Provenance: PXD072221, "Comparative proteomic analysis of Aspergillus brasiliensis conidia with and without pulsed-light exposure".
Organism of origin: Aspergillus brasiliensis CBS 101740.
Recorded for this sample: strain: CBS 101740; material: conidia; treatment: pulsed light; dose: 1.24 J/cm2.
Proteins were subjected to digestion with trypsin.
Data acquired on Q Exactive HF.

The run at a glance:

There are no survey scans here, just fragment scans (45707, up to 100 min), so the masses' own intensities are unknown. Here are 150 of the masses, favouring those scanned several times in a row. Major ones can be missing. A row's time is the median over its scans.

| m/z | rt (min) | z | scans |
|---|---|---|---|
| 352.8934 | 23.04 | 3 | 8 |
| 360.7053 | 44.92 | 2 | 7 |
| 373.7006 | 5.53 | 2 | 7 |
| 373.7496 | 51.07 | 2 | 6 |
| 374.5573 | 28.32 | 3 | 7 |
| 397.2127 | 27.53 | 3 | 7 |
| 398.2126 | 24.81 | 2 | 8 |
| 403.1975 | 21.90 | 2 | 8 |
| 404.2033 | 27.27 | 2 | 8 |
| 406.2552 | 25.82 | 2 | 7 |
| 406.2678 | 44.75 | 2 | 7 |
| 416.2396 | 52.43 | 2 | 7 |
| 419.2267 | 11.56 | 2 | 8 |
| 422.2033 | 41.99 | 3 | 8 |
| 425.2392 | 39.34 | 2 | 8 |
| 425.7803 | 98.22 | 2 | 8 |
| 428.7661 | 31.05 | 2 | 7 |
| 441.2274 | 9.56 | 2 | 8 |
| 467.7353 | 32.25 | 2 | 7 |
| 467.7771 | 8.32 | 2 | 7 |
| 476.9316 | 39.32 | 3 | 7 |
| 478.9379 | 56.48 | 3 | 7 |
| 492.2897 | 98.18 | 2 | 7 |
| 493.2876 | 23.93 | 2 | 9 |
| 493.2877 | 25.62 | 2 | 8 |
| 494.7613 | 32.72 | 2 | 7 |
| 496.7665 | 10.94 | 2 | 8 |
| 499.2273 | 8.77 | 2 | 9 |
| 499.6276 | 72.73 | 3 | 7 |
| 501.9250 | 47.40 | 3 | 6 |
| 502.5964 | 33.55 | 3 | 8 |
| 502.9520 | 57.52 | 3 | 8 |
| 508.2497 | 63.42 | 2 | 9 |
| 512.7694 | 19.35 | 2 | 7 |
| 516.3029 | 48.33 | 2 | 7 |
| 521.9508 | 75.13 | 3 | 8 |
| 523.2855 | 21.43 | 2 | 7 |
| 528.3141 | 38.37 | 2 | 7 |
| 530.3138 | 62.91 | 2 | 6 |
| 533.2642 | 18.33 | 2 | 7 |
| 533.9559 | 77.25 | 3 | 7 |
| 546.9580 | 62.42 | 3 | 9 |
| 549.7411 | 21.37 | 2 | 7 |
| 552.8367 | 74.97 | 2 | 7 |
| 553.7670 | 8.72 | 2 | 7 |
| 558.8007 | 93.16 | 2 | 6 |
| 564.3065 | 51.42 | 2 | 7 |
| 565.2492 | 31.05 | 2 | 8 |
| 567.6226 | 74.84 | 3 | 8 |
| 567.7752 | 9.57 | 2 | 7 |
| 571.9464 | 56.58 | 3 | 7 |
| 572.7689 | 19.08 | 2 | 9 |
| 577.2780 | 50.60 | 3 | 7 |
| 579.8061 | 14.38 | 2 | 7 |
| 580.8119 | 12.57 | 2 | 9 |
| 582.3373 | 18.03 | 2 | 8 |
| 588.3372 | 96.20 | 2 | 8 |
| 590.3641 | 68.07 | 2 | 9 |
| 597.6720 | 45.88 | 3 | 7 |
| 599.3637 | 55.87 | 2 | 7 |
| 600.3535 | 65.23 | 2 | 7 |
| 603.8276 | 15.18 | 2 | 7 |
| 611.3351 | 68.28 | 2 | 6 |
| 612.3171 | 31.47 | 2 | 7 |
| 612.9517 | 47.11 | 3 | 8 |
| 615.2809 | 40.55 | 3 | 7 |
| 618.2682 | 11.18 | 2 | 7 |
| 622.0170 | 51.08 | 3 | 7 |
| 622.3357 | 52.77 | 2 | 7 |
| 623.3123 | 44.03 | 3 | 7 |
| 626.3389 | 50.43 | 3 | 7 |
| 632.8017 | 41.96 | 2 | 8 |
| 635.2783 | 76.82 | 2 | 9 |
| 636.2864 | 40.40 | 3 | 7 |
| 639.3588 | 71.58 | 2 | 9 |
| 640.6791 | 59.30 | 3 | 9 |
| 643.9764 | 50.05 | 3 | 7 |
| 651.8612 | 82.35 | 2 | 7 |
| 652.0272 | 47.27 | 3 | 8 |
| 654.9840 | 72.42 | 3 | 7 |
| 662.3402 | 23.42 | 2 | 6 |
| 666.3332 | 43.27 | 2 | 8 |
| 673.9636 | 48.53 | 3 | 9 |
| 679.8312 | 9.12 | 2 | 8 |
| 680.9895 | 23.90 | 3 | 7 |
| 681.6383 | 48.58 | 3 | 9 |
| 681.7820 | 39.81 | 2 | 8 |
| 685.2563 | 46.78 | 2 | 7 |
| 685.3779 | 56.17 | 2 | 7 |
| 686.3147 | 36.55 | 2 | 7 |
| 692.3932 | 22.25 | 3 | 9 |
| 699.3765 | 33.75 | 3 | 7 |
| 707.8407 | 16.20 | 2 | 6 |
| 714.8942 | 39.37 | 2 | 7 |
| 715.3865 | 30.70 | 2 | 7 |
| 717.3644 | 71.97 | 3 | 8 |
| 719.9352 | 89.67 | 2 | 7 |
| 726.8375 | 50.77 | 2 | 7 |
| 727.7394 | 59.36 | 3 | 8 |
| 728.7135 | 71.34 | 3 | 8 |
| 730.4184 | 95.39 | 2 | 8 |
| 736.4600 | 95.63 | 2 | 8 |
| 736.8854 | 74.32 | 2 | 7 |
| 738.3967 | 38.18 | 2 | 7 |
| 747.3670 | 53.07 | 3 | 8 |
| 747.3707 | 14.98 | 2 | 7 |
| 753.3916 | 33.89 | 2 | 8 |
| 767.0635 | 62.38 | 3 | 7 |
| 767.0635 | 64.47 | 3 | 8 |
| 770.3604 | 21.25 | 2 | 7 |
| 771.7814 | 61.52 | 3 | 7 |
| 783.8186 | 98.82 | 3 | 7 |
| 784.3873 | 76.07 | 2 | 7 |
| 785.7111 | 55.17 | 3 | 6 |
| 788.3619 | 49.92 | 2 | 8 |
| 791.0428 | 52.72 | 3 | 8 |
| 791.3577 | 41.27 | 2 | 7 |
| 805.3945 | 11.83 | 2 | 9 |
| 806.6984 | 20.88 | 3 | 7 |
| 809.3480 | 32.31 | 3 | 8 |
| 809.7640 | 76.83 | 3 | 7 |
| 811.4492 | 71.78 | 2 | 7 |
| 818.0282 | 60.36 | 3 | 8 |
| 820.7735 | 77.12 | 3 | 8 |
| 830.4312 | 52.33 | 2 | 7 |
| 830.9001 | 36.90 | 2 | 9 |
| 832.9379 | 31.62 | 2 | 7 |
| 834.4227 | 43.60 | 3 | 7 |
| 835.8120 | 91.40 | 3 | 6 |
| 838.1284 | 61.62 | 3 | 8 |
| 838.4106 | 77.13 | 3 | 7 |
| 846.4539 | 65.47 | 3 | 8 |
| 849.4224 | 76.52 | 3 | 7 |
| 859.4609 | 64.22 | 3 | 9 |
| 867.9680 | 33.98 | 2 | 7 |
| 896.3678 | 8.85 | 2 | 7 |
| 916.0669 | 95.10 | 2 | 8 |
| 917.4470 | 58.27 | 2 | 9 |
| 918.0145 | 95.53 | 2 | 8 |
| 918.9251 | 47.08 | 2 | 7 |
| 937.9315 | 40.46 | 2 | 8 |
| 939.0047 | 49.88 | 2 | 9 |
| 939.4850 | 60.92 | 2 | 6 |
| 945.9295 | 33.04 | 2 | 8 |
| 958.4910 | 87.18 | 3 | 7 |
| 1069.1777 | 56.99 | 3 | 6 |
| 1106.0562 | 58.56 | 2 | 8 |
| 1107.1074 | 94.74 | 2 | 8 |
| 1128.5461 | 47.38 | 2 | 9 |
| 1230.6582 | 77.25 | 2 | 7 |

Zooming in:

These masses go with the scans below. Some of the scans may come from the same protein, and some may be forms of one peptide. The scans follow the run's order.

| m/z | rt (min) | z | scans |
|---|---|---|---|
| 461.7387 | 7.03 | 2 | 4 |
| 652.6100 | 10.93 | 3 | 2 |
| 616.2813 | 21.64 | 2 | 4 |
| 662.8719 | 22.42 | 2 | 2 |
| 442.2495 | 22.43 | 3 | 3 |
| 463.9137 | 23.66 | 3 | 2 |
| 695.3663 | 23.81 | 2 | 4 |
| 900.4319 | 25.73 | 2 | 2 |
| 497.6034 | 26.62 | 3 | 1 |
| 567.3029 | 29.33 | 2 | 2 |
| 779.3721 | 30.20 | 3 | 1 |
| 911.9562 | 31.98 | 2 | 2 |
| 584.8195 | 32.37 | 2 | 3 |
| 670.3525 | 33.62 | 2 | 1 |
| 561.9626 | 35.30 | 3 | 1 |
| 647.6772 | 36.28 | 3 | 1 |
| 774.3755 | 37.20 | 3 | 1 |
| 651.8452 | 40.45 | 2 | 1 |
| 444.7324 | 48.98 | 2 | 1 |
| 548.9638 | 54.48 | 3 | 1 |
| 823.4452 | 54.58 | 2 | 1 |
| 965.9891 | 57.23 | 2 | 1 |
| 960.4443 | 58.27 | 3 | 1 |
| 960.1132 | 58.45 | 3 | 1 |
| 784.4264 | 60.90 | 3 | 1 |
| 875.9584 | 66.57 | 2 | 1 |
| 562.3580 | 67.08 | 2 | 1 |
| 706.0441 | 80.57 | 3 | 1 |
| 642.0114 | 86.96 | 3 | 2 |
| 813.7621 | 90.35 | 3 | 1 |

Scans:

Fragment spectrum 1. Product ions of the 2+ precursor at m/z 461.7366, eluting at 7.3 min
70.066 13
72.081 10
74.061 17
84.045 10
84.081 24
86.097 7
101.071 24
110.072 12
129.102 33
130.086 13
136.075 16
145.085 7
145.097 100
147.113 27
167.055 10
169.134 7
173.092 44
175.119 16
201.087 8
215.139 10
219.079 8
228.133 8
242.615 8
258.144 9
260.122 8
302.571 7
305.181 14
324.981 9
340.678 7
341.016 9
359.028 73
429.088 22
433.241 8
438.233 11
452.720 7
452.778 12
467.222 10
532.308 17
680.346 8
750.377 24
Suggested sequence: TASMVQSAK
Confidence: 99%
From: Plasma membrane ATPase (ASPBRDRAFT_131155, A0A1L9UCL1)
Marked peaks: {"145.10": "a2", "173.09": "b2", "129.10": "y1-H2O", "147.11": "y1", "750.38": "y7", "84.08": "immonium K-NH3", "101.07": "immonium Q", "532.31": "y5", "74.06": "a1", "305.18": "y3", "130.09": "y1-NH3", "72.08": "immonium V", "84.05": "immonium Q-NH3", "258.14": "y5-NH3++", "228.13": "int(VQ)", "433.24": "y4", "219.08": "int(SM)", "260.12": "b3"}

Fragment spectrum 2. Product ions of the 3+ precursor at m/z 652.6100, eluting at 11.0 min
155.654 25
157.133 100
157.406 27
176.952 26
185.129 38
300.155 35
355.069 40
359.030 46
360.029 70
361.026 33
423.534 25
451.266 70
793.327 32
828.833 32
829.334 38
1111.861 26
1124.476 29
Suggested sequence: ALDAC[Carbamidomethyl]TEASEHDDGTHAR
Confidence: 60%
From: STI1 domain-containing protein (ASPBRDRAFT_420389, A0A1L9U4F9), if the peptide is right
Marked peaks: {"157.13": "a2", "185.13": "b2", "829.33": "y15++ isotope", "300.16": "b3", "793.33": "y14++", "828.83": "y15++", "1124.48": "y10"}

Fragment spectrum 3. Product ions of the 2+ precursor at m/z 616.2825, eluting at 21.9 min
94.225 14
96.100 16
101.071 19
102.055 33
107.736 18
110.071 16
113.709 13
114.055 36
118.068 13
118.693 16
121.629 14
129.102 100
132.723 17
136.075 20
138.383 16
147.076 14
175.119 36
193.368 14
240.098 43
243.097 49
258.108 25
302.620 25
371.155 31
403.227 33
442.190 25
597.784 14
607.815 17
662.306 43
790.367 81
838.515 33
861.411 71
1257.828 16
Suggested sequence: [Acetyl]-AEQAGASGDVER
Confidence: 99%
From: Plasma membrane ATPase (ASPBRDRAFT_131155, A0A1L9UCL1)
Marked peaks: {"790.37": "y8", "861.41": "y9", "243.10": "b2", "662.31": "y6", "240.10": "int(EQ-H2O)", "175.12": "y1", "114.06": "b1", "403.23": "y3", "102.06": "immonium E", "371.16": "b3", "442.19": "b4", "258.11": "int(EQ)", "101.07": "immonium Q"}

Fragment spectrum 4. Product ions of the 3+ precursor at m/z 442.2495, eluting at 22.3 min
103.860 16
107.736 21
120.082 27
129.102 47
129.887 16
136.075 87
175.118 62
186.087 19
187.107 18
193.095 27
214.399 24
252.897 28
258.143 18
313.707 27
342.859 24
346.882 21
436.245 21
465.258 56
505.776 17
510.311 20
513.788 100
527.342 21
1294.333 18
Suggested sequence: QGLPSSEVPVRR
Confidence: 99%
From: Plasma membrane ATPase (ASPBRDRAFT_131155, A0A1L9UCL1)
Marked peaks: {"513.79": "y9++", "175.12": "y1", "465.26": "y8++", "313.71": "y5++", "342.86": "y9+++", "436.25": "precursor-H2O+++", "527.34": "y4", "510.31": "y4-NH3", "186.09": "b2"}

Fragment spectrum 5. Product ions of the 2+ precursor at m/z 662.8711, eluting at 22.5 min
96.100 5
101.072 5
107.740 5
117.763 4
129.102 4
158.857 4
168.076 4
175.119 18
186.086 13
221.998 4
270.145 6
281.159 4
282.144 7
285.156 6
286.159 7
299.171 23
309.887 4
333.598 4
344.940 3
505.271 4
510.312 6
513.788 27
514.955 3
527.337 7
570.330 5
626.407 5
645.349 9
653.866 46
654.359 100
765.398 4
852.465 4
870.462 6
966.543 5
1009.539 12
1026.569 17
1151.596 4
The same neutral mass as scan 4, at another charge and at about the same time. The peaks in common include scan 4's b2, y1, y4 and y9++.
Suggested sequence: QGLPSSEVPVRR
Confidence: 90%
From: Plasma membrane ATPase (ASPBRDRAFT_131155, A0A1L9UCL1)
Marked peaks: {"654.36": "precursor-NH3++", "653.87": "precursor-H2O++", "513.79": "y9++", "299.17": "b3", "175.12": "y1", "1026.57": "y9", "186.09": "b2", "1009.54": "y9-NH3", "527.34": "y4", "282.14": "b3-NH3", "510.31": "y4-NH3", "626.41": "y5", "101.07": "a1", "570.33": "y10++", "281.16": "b3-H2O", "505.27": "y9-NH3++", "168.08": "b2-H2O"}

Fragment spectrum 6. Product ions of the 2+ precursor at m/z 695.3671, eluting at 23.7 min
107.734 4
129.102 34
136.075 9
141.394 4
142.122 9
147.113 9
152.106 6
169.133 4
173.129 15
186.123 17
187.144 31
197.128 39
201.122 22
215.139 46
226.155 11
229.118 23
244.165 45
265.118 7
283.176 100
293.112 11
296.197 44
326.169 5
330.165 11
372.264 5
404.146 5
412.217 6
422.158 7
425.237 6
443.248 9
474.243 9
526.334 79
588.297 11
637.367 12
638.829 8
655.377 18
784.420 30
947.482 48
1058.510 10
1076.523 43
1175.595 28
Suggested sequence: LTVEYEEPGKPK
Confidence: 99%
From: Plasma membrane ATPase (ASPBRDRAFT_131155, A0A1L9UCL1)
Marked peaks: {"283.18": "int(PGK)", "526.33": "y5", "947.48": "y8", "215.14": "b2", "244.17": "y2", "296.20": "b3-H2O", "1076.52": "y9", "197.13": "b2-H2O", "129.10": "y1-H2O", "187.14": "a2", "784.42": "y7", "1175.60": "y10", "229.12": "int(VE)", "201.12": "int(TV)", "655.38": "y6", "186.12": "int(GK)", "173.13": "int(TV-CO)", "637.37": "y6-H2O", "293.11": "int(EY)", "226.16": "y2-H2O", "330.17": "int(TVE)", "588.30": "y10++", "1058.51": "y9-H2O", "474.24": "y8++", "443.25": "b4", "136.08": "immonium Y", "147.11": "y1", "638.83": "y11++", "265.12": "int(EY-CO)", "422.16": "int(EYE)", "412.22": "int(EPGK)", "425.24": "b4-H2O", "372.26": "y3", "404.15": "int(EYE-H2O)"}

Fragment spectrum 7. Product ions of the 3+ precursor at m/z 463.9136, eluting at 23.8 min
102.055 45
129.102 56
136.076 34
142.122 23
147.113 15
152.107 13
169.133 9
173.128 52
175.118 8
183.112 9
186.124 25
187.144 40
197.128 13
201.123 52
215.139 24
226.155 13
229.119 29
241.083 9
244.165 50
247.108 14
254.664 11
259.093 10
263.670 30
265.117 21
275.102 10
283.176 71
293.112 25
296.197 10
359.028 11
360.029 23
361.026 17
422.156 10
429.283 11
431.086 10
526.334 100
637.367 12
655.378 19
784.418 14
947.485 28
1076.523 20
Same neutral mass as scan 6, in a different charge state and at about the same time. The peaks in common include that scan's b2, y1, y2, y5, y6, y7, y8 and y9.
Suggested sequence: LTVEYEEPGKPK
Confidence: 99%
From: Plasma membrane ATPase (ASPBRDRAFT_131155, A0A1L9UCL1)
Marked peaks: {"526.33": "y5", "283.18": "int(PGK)", "129.10": "y1-H2O", "173.13": "int(TV-CO)", "201.12": "int(TV)", "244.17": "y2", "102.06": "immonium E", "187.14": "a2", "136.08": "immonium Y", "263.67": "y5++", "229.12": "int(VE)", "947.49": "y8", "293.11": "int(EY)", "186.12": "int(GK)", "215.14": "b2", "265.12": "int(EY-CO)", "1076.52": "y9", "655.38": "y6", "147.11": "y1", "784.42": "y7", "226.16": "y2-H2O", "197.13": "b2-H2O", "637.37": "y6-H2O", "429.28": "y4", "275.10": "int(EY-H2O)", "422.16": "int(EYE)", "259.09": "int(EE)", "296.20": "b3-H2O", "183.11": "int(TV-H2O)", "241.08": "int(EE-H2O)"}

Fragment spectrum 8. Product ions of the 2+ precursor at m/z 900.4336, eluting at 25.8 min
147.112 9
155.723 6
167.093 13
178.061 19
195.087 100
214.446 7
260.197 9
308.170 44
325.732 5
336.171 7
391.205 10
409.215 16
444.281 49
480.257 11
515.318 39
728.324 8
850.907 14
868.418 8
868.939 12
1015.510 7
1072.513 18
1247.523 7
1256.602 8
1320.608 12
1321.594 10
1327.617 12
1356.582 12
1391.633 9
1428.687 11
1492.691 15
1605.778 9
Suggested sequence: GHLTAM[Oxidation]TGDGVNDAPSLK
Confidence: 99%
From: Plasma membrane ATPase (ASPBRDRAFT_131155, A0A1L9UCL1)
Marked peaks: {"195.09": "b2", "444.28": "y4", "308.17": "b3", "515.32": "y5", "1072.51": "y11", "409.22": "b4", "1492.69": "y15", "167.09": "a2", "1356.58": "b14", "1320.61": "y13", "1428.69": "y15-CH4SO", "480.26": "b5", "391.21": "b4-H2O", "260.20": "y2", "147.11": "y1", "1605.78": "y16", "1391.63": "y14", "1256.60": "y13-CH4SO", "1015.51": "y10"}

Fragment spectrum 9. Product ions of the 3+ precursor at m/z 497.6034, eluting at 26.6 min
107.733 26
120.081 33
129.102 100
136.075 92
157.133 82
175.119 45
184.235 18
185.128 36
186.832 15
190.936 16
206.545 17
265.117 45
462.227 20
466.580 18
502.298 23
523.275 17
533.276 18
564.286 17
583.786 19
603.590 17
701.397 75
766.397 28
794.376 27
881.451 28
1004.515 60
Suggested sequence: ALSSKPIFNAGTER
Confidence: 90%
From: C2 domain-containing protein (ASPBRDRAFT_55645, A0A1L9UH36)
Marked peaks: {"157.13": "a2", "1004.52": "y9", "175.12": "y1", "185.13": "b2", "120.08": "immonium F", "794.38": "y7", "462.23": "y4"}

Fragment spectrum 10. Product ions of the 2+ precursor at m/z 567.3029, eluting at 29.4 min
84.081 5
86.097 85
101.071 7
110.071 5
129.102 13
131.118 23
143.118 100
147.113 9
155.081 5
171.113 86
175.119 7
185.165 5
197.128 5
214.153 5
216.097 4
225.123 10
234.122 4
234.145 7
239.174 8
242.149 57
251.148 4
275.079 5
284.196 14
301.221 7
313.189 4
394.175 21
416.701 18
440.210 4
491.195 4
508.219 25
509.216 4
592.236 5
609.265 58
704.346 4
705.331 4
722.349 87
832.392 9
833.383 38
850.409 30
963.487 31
Suggested sequence: AVLQLTNC[Carbamidomethyl]SK
Confidence: 99%
From: Plasma membrane ATPase (ASPBRDRAFT_131155, A0A1L9UCL1)
Marked peaks: {"143.12": "a2", "722.35": "y6", "171.11": "b2", "86.10": "immonium L/I", "609.27": "y5", "242.15": "int(LQ)", "833.38": "y7-NH3", "963.49": "y8", "850.41": "y7", "508.22": "y4", "394.18": "y3", "416.70": "y7-H2O++", "284.20": "b3", "129.10": "y1-H2O", "832.39": "y7-H2O", "147.11": "y1", "101.07": "immonium Q", "234.15": "y2", "275.08": "int(NC[Carbamidomethyl])", "84.08": "immonium K-NH3", "592.24": "y5-NH3", "214.15": "int(LQ-CO)", "491.20": "y4-NH3", "216.10": "int(TN)"}

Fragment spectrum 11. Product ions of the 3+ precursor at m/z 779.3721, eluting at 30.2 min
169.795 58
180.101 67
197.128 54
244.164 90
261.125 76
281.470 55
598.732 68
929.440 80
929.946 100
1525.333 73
Suggested sequence: LM[Oxidation]AFPQAVQDC[Carbamidomethyl]DEATKRDPK
Confidence: 60%
From: STI1 domain-containing protein (ASPBRDRAFT_420389, A0A1L9U4F9), if the peptide is right
Marked peaks: {"929.95": "y16++ isotope", "244.16": "y2", "929.44": "y16++", "261.13": "b2", "180.10": "y3++", "197.13": "b2-CH4SO"}

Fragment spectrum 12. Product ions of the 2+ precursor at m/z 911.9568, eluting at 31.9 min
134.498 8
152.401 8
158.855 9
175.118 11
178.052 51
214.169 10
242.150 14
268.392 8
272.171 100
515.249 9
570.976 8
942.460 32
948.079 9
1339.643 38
Suggested sequence: IQQNPNSVGQEIQDPR
Confidence: 90%
From: STI1 domain-containing protein (ASPBRDRAFT_420389, A0A1L9U4F9)
Marked peaks: {"272.17": "y2", "1339.64": "y12", "942.46": "y8", "242.15": "b2", "175.12": "y1", "515.25": "y4"}

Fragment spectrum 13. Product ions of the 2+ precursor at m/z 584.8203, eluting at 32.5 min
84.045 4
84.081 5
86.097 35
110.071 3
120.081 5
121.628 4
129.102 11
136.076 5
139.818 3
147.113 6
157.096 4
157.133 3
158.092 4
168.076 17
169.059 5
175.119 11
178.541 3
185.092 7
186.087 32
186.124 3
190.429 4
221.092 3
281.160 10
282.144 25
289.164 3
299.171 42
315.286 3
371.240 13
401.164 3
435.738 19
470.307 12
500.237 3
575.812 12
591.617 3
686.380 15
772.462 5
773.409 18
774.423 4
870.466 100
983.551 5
Compared with scan 4, the neutral mass is about 156.10 Da lighter. The peaks in common include scan 4's b2 and y1. Shifted by that mass, divided by the ion's charge: that scan's y4 to 371.24 (y3 here), y9++ to 435.74 (y8++ here).
Suggested sequence: QGLPSSEVPVR
Confidence: 99%
From: Plasma membrane ATPase (ASPBRDRAFT_131155, A0A1L9UCL1)
Marked peaks: {"870.47": "y8", "299.17": "b3", "86.10": "immonium L/I", "186.09": "b2", "282.14": "b3-NH3", "435.74": "y8++", "773.41": "y7", "168.08": "b2-H2O", "686.38": "y6", "371.24": "y3", "575.81": "precursor-H2O++", "470.31": "y4", "175.12": "y1", "281.16": "b3-H2O", "185.09": "int(PS)", "983.55": "y9", "169.06": "b2-NH3", "84.05": "immonium E-H2O", "158.09": "a2", "157.10": "int(PS-CO)", "401.16": "int(PSSE)", "500.24": "int(PSSEV)"}

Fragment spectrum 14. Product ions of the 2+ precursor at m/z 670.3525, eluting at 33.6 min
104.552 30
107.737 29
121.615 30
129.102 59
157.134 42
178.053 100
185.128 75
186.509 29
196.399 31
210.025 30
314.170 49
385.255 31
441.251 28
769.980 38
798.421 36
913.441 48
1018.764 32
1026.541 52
Suggested sequence: IAEIDQGNNPIR
Confidence: 90%
From: C2 domain-containing protein (ASPBRDRAFT_55645, A0A1L9UH36)
Marked peaks: {"185.13": "b2", "314.17": "b3", "913.44": "y8", "157.13": "a2", "798.42": "y7", "385.26": "y3"}

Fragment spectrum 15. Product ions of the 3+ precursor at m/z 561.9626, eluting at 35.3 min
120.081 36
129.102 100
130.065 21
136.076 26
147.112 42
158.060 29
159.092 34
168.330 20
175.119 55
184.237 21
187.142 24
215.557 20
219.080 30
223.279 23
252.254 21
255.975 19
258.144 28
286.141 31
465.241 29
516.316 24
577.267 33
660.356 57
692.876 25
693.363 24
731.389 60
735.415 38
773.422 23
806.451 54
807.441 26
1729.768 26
Suggested sequence: LIHGGLSGAM[Oxidation]AGDLVEK
Confidence: 90%
From: Plasma membrane ATPase (ASPBRDRAFT_131155, A0A1L9UCL1)
Marked peaks: {"129.10": "y1-H2O", "731.39": "y7", "660.36": "y6", "806.45": "b9", "147.11": "y1", "735.42": "b8", "286.14": "int(GDL)", "258.14": "y2-H2O"}

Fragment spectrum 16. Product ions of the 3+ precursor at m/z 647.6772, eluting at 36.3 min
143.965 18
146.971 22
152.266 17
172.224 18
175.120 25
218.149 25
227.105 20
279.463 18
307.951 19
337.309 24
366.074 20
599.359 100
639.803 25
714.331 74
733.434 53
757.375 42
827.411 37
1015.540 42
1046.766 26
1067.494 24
Suggested sequence: RAGWNELVSEKENPIAK
Confidence: 90%
From: Plasma membrane ATPase (ASPBRDRAFT_131155, A0A1L9UCL1)
Marked peaks: {"714.33": "b6", "757.38": "b13++", "1015.54": "y9", "827.41": "b7", "218.15": "y2"}

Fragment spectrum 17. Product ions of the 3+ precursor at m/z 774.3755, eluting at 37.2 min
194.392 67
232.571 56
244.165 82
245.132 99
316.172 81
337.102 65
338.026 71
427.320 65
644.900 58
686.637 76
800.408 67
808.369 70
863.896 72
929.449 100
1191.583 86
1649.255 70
Suggested sequence: LMAFPQAVQDC[Carbamidomethyl]DEATKRDPK selected as M+1
Confidence: 60%
From: STI1 domain-containing protein (ASPBRDRAFT_420389, A0A1L9U4F9), if the peptide is right
Marked peaks: {"929.45": "y16++", "245.13": "b2", "244.17": "y2", "316.17": "b3", "808.37": "y14-NH3++"}

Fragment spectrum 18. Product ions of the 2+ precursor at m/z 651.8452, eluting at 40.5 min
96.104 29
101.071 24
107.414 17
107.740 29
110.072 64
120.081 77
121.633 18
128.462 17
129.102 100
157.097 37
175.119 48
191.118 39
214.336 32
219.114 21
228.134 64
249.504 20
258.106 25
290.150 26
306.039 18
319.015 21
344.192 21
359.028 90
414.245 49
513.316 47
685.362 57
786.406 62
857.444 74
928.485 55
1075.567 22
Suggested sequence: GVAFAATGDVPAAR
Confidence: 99%
From: Tetratricopeptide repeat domain protein (ASPBRDRAFT_45482, A0A1L9UEU3)
Marked peaks: {"129.10": "a2", "120.08": "immonium F", "857.44": "y9", "228.13": "b3", "786.41": "y8", "685.36": "y7", "928.49": "y10", "414.25": "y4", "175.12": "y1", "513.32": "y5", "191.12": "int(AF-CO)", "157.10": "b2", "290.15": "int(AFA)", "219.11": "int(AF)"}

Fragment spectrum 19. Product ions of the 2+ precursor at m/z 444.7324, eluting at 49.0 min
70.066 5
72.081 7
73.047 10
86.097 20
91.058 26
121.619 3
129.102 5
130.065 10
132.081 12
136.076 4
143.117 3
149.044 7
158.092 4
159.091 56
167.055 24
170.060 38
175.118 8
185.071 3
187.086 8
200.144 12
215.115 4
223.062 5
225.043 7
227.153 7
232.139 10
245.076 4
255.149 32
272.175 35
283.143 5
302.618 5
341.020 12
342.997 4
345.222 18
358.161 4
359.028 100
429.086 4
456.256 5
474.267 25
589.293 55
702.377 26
Suggested sequence: WLDELGR
Confidence: 99%
From: Plasma membrane ATPase (ASPBRDRAFT_131155, A0A1L9UCL1)
Marked peaks: {"159.09": "immonium W", "589.29": "y5", "272.18": "a2", "702.38": "y6", "474.27": "y4", "86.10": "immonium L/I", "345.22": "y3", "232.14": "y2", "175.12": "y1", "456.26": "y4-H2O", "158.09": "y1-NH3", "245.08": "int(DE)", "358.16": "int(LDE)", "215.12": "y2-NH3"}

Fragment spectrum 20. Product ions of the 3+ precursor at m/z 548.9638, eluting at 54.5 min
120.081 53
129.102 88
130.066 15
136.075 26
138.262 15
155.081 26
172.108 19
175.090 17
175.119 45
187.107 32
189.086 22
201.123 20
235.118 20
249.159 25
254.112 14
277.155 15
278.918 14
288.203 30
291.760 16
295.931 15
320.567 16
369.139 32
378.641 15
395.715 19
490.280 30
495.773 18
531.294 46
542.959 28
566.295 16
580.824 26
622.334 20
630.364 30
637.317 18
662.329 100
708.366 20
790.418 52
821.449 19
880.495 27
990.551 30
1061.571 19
Suggested sequence: QAADVVASLKGDIAMR
Confidence: 99%
From: Plasma membrane ATPase (ASPBRDRAFT_131155, A0A1L9UCL1)
Marked peaks: {"662.33": "y6", "790.42": "y7", "531.29": "y10++", "175.12": "y1", "369.14": "b4-NH3", "990.55": "y9", "490.28": "y4", "630.36": "y12++", "542.96": "precursor-H2O+++", "580.82": "y11++", "201.12": "int(SL)", "172.11": "a2", "1061.57": "y10", "395.72": "y7++", "495.77": "y9++", "566.30": "b6-H2O", "254.11": "b3-NH3"}

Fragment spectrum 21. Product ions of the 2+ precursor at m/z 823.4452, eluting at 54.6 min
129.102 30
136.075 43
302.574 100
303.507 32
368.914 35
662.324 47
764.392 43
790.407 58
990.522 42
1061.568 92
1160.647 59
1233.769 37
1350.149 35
Suggested sequence: QAADVVASLKGDIAMR selected as M+1
Confidence: 85%
From: Plasma membrane ATPase (ASPBRDRAFT_131155, A0A1L9UCL1)
Marked peaks: {"1061.57": "y10", "1160.65": "y11", "662.32": "y6", "990.52": "y9"}

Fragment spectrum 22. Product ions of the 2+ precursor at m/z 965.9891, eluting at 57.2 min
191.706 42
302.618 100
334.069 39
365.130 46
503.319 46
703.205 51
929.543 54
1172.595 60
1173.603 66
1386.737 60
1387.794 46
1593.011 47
Suggested sequence: EDTAQTINEAQNLGISVK
Confidence: 60%
From: Plasma membrane ATPase (ASPBRDRAFT_131155, A0A1L9UCL1), if the peptide is right
Marked peaks: {"1386.74": "y13", "929.54": "y9", "503.32": "y5"}

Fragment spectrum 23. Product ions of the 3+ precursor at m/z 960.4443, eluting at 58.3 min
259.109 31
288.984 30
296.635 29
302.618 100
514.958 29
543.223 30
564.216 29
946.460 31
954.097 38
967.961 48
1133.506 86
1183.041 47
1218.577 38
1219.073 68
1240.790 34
Suggested sequence: QANEAVTDDVGESERC[Carbamidomethyl]PVVLEEEFR selected as M+1
Confidence: 60%
From: dihydroneopterin aldolase (ASPBRDRAFT_125285, A0A1L9UK33), if the peptide is right
Marked peaks: {"1133.51": "y19++", "1219.07": "y21++ isotope", "967.96": "y16++", "1183.04": "y20++", "1218.58": "y21++", "954.10": "precursor-H2O+++"}

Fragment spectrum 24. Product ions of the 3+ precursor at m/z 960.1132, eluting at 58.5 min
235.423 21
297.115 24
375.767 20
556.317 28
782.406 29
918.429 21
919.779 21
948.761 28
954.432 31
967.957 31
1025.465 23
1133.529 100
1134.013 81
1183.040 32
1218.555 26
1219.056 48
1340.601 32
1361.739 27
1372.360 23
Suggested sequence: QANEAVTDDVGESERC[Carbamidomethyl]PVVLEEEFR
Confidence: 90%
From: dihydroneopterin aldolase (ASPBRDRAFT_125285, A0A1L9UK33)
Marked peaks: {"1133.53": "y19++", "1219.06": "y21++ isotope", "1183.04": "y20++", "967.96": "y16++", "954.43": "precursor-NH3+++", "1218.56": "y21++", "297.12": "b3-NH3", "1025.47": "y17++", "918.43": "y15++"}

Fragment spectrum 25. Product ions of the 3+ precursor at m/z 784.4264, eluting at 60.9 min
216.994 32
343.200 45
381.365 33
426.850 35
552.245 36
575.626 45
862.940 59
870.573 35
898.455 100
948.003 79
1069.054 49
Suggested sequence: LTAGIVAHC[Carbamidomethyl]GLGLLDETAAGVRR selected as M+1
Confidence: 60%
From: dihydroneopterin aldolase (ASPBRDRAFT_125285, A0A1L9UK33), if the peptide is right
Marked peaks: {"898.46": "y17++", "948.00": "y18++", "862.94": "y16++", "343.20": "b4"}

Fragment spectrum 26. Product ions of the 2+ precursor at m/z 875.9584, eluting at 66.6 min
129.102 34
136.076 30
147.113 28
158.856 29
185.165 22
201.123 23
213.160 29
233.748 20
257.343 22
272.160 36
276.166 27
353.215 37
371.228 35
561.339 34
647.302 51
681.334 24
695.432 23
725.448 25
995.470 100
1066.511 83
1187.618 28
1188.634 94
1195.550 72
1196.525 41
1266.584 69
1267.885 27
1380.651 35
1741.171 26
Suggested sequence: IVSALAEAGGSLEDVYR selected as M+1
Confidence: 90%
From: Dihydroxyacetone kinase (ASPBRDRAFT_113100, A0A1L9V059)
Marked peaks: {"995.47": "y9", "1066.51": "y10", "1195.55": "y11", "1266.58": "y12", "353.22": "b4-H2O", "272.16": "int(SAL)", "371.23": "b4", "136.08": "immonium Y", "213.16": "b2", "681.33": "y13-H2O++", "201.12": "int(SL)", "185.17": "a2"}

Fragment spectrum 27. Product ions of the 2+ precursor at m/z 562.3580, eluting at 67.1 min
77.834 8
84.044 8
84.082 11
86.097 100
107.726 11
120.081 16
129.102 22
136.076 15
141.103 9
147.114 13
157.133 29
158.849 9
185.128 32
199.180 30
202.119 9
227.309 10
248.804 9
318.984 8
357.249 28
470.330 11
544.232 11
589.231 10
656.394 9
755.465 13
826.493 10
Suggested sequence: LALAVADIPIK
Confidence: 99%
From: Tetratricopeptide repeat domain protein (ASPBRDRAFT_45482, A0A1L9UEU3)
Marked peaks: {"86.10": "immonium L/I", "185.13": "b2", "157.13": "a2", "357.25": "y3", "129.10": "y1-H2O", "147.11": "y1", "755.47": "y7", "84.08": "immonium K-NH3", "470.33": "y4", "826.49": "y8", "656.39": "y6"}

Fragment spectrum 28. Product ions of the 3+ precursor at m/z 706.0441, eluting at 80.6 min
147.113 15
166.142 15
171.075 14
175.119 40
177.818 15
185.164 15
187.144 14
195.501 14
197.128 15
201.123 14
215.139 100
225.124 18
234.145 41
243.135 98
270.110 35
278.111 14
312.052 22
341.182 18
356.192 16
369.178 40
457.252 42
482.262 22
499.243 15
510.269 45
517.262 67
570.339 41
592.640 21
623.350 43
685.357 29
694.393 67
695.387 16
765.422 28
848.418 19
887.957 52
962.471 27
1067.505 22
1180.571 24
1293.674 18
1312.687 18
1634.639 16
Suggested sequence: ELVPGDVIIIGEGSVVPADSK with a sodium ion in place of a proton (+21.982 Da) (unlocalised)
Confidence: 40%
From: Plasma membrane ATPase (ASPBRDRAFT_131155, A0A1L9UCL1), if the peptide is right
Marked peaks: {"215.14": "a2", "243.14": "b2", "517.26": "y5", "887.96": "y18++", "234.15": "y2", "369.18": "int(VPGD)", "270.11": "int(PGD)", "1180.57": "y12", "482.26": "int(PGDVI)", "1067.51": "y11", "1293.67": "y13", "225.12": "b2-H2O", "499.24": "y5-H2O", "147.11": "y1"}

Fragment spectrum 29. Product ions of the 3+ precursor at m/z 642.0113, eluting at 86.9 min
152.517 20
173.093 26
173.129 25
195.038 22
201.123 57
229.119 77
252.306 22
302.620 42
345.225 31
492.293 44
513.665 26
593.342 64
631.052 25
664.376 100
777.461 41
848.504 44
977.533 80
Suggested sequence: VEATAFQTVEALATFVAR
Confidence: 90%
From: dihydroneopterin aldolase (ASPBRDRAFT_125285, A0A1L9UK33)
Marked peaks: {"664.38": "y6", "229.12": "b2", "593.34": "y5", "201.12": "a2", "848.50": "y8", "492.29": "y4", "777.46": "y7", "345.23": "y3", "173.09": "int(AT)"}

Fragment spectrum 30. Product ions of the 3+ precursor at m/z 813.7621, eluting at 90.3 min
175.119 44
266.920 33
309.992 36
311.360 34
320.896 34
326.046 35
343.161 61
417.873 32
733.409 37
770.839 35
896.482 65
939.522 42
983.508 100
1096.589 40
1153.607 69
Suggested sequence: GTTTPATVDVWAAALSYSLSALSR selected as M+1
Confidence: 60%
From: Dihydroxyacetone kinase (ASPBRDRAFT_113100, A0A1L9V059), if the peptide is right
Marked peaks: {"983.51": "y9", "896.48": "y8", "343.16": "b4-H2O", "175.12": "y1", "1096.59": "y10", "733.41": "y7"}

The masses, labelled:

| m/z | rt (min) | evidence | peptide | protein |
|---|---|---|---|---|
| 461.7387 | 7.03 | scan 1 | TASMVQSAK | Plasma membrane ATPase (A0A1L9UCL1) |
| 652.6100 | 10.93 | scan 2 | ALDAC[Carbamidomethyl]TEASEHDDGTHAR (uncertain) | STI1 domain-containing protein (A0A1L9U4F9), if the peptide is right |
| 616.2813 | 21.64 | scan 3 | [Acetyl]-AEQAGASGDVER | Plasma membrane ATPase (A0A1L9UCL1) |
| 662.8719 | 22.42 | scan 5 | QGLPSSEVPVRR | Plasma membrane ATPase (A0A1L9UCL1) |
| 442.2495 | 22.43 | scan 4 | QGLPSSEVPVRR | Plasma membrane ATPase (A0A1L9UCL1) |
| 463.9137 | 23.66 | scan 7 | LTVEYEEPGKPK | Plasma membrane ATPase (A0A1L9UCL1) |
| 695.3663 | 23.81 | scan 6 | LTVEYEEPGKPK | Plasma membrane ATPase (A0A1L9UCL1) |
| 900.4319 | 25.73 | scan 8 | GHLTAM[Oxidation]TGDGVNDAPSLK | Plasma membrane ATPase (A0A1L9UCL1) |
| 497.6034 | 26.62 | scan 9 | ALSSKPIFNAGTER | C2 domain-containing protein (A0A1L9UH36) |
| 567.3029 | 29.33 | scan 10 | AVLQLTNC[Carbamidomethyl]SK | Plasma membrane ATPase (A0A1L9UCL1) |
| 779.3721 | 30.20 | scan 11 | LM[Oxidation]AFPQAVQDC[Carbamidomethyl]DEATKRDPK (uncertain) | STI1 domain-containing protein (A0A1L9U4F9), if the peptide is right |
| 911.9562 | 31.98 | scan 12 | IQQNPNSVGQEIQDPR | STI1 domain-containing protein (A0A1L9U4F9) |
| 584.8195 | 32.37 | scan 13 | QGLPSSEVPVR | Plasma membrane ATPase (A0A1L9UCL1) |
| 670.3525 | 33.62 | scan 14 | IAEIDQGNNPIR | C2 domain-containing protein (A0A1L9UH36) |
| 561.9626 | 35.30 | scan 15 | LIHGGLSGAM[Oxidation]AGDLVEK | Plasma membrane ATPase (A0A1L9UCL1) |
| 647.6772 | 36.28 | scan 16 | RAGWNELVSEKENPIAK | Plasma membrane ATPase (A0A1L9UCL1) |
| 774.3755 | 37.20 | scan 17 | LMAFPQAVQDC[Carbamidomethyl]DEATKRDPK selected as M+1 (uncertain) | STI1 domain-containing protein (A0A1L9U4F9), if the peptide is right |
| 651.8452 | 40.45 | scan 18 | GVAFAATGDVPAAR | Tetratricopeptide repeat domain protein (A0A1L9UEU3) |
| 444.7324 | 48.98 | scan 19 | WLDELGR | Plasma membrane ATPase (A0A1L9UCL1) |
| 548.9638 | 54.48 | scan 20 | QAADVVASLKGDIAMR | Plasma membrane ATPase (A0A1L9UCL1) |
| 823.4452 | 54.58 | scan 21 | QAADVVASLKGDIAMR selected as M+1 | Plasma membrane ATPase (A0A1L9UCL1) |
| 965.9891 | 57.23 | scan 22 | EDTAQTINEAQNLGISVK (uncertain) | Plasma membrane ATPase (A0A1L9UCL1), if the peptide is right |
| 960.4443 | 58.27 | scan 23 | QANEAVTDDVGESERC[Carbamidomethyl]PVVLEEEFR selected as M+1 (uncertain) | dihydroneopterin aldolase (A0A1L9UK33), if the peptide is right |
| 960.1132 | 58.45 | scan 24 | QANEAVTDDVGESERC[Carbamidomethyl]PVVLEEEFR | dihydroneopterin aldolase (A0A1L9UK33) |
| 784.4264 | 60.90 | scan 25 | LTAGIVAHC[Carbamidomethyl]GLGLLDETAAGVRR selected as M+1 (uncertain) | dihydroneopterin aldolase (A0A1L9UK33), if the peptide is right |
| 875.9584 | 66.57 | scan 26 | IVSALAEAGGSLEDVYR selected as M+1 | Dihydroxyacetone kinase (A0A1L9V059) |
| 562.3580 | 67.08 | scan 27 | LALAVADIPIK | Tetratricopeptide repeat domain protein (A0A1L9UEU3) |
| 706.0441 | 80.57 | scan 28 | ELVPGDVIIIGEGSVVPADSK, carrying a sodium ion in place of a proton (+21.982 Da) at an undetermined site (only a guess) | Plasma membrane ATPase (A0A1L9UCL1), if the peptide is right |
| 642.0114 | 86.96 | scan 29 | VEATAFQTVEALATFVAR | dihydroneopterin aldolase (A0A1L9UK33) |
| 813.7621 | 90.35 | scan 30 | GTTTPATVDVWAAALSYSLSALSR selected as M+1 (uncertain) | Dihydroxyacetone kinase (A0A1L9V059), if the peptide is right |

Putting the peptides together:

- Scans 1, 3, 4, 5, 6, 7, 8, 10, 13, 15, 16, 19, 20 and 21: 11 peptides of Plasma membrane ATPase (ASPBRDRAFT_131155, A0A1L9UCL1). These scans cover residues 2-13, 108-119, 121-137, 186-201, 346-354, 557-566, 658-674, 697-714, 964-970 and 990-1001 of its 1016 residues. Scans 22 and 28 may belong here too.
- Scans 9 and 14: 2 peptides of C2 domain-containing protein (ASPBRDRAFT_55645, A0A1L9UH36). These scans cover residues 294-305 and 745-758 of its 1237 residues.
- Scans 18 and 27: 2 peptides of Tetratricopeptide repeat domain protein (ASPBRDRAFT_45482, A0A1L9UEU3). These scans cover residues 383-396 and 540-550 of its 573 residues.
- Scans 24 and 29: 2 peptides of dihydroneopterin aldolase (ASPBRDRAFT_125285, A0A1L9UK33). These scans cover residues 210-234 and 290-307 of its 350 residues. Scans 23 and 25 may belong here too.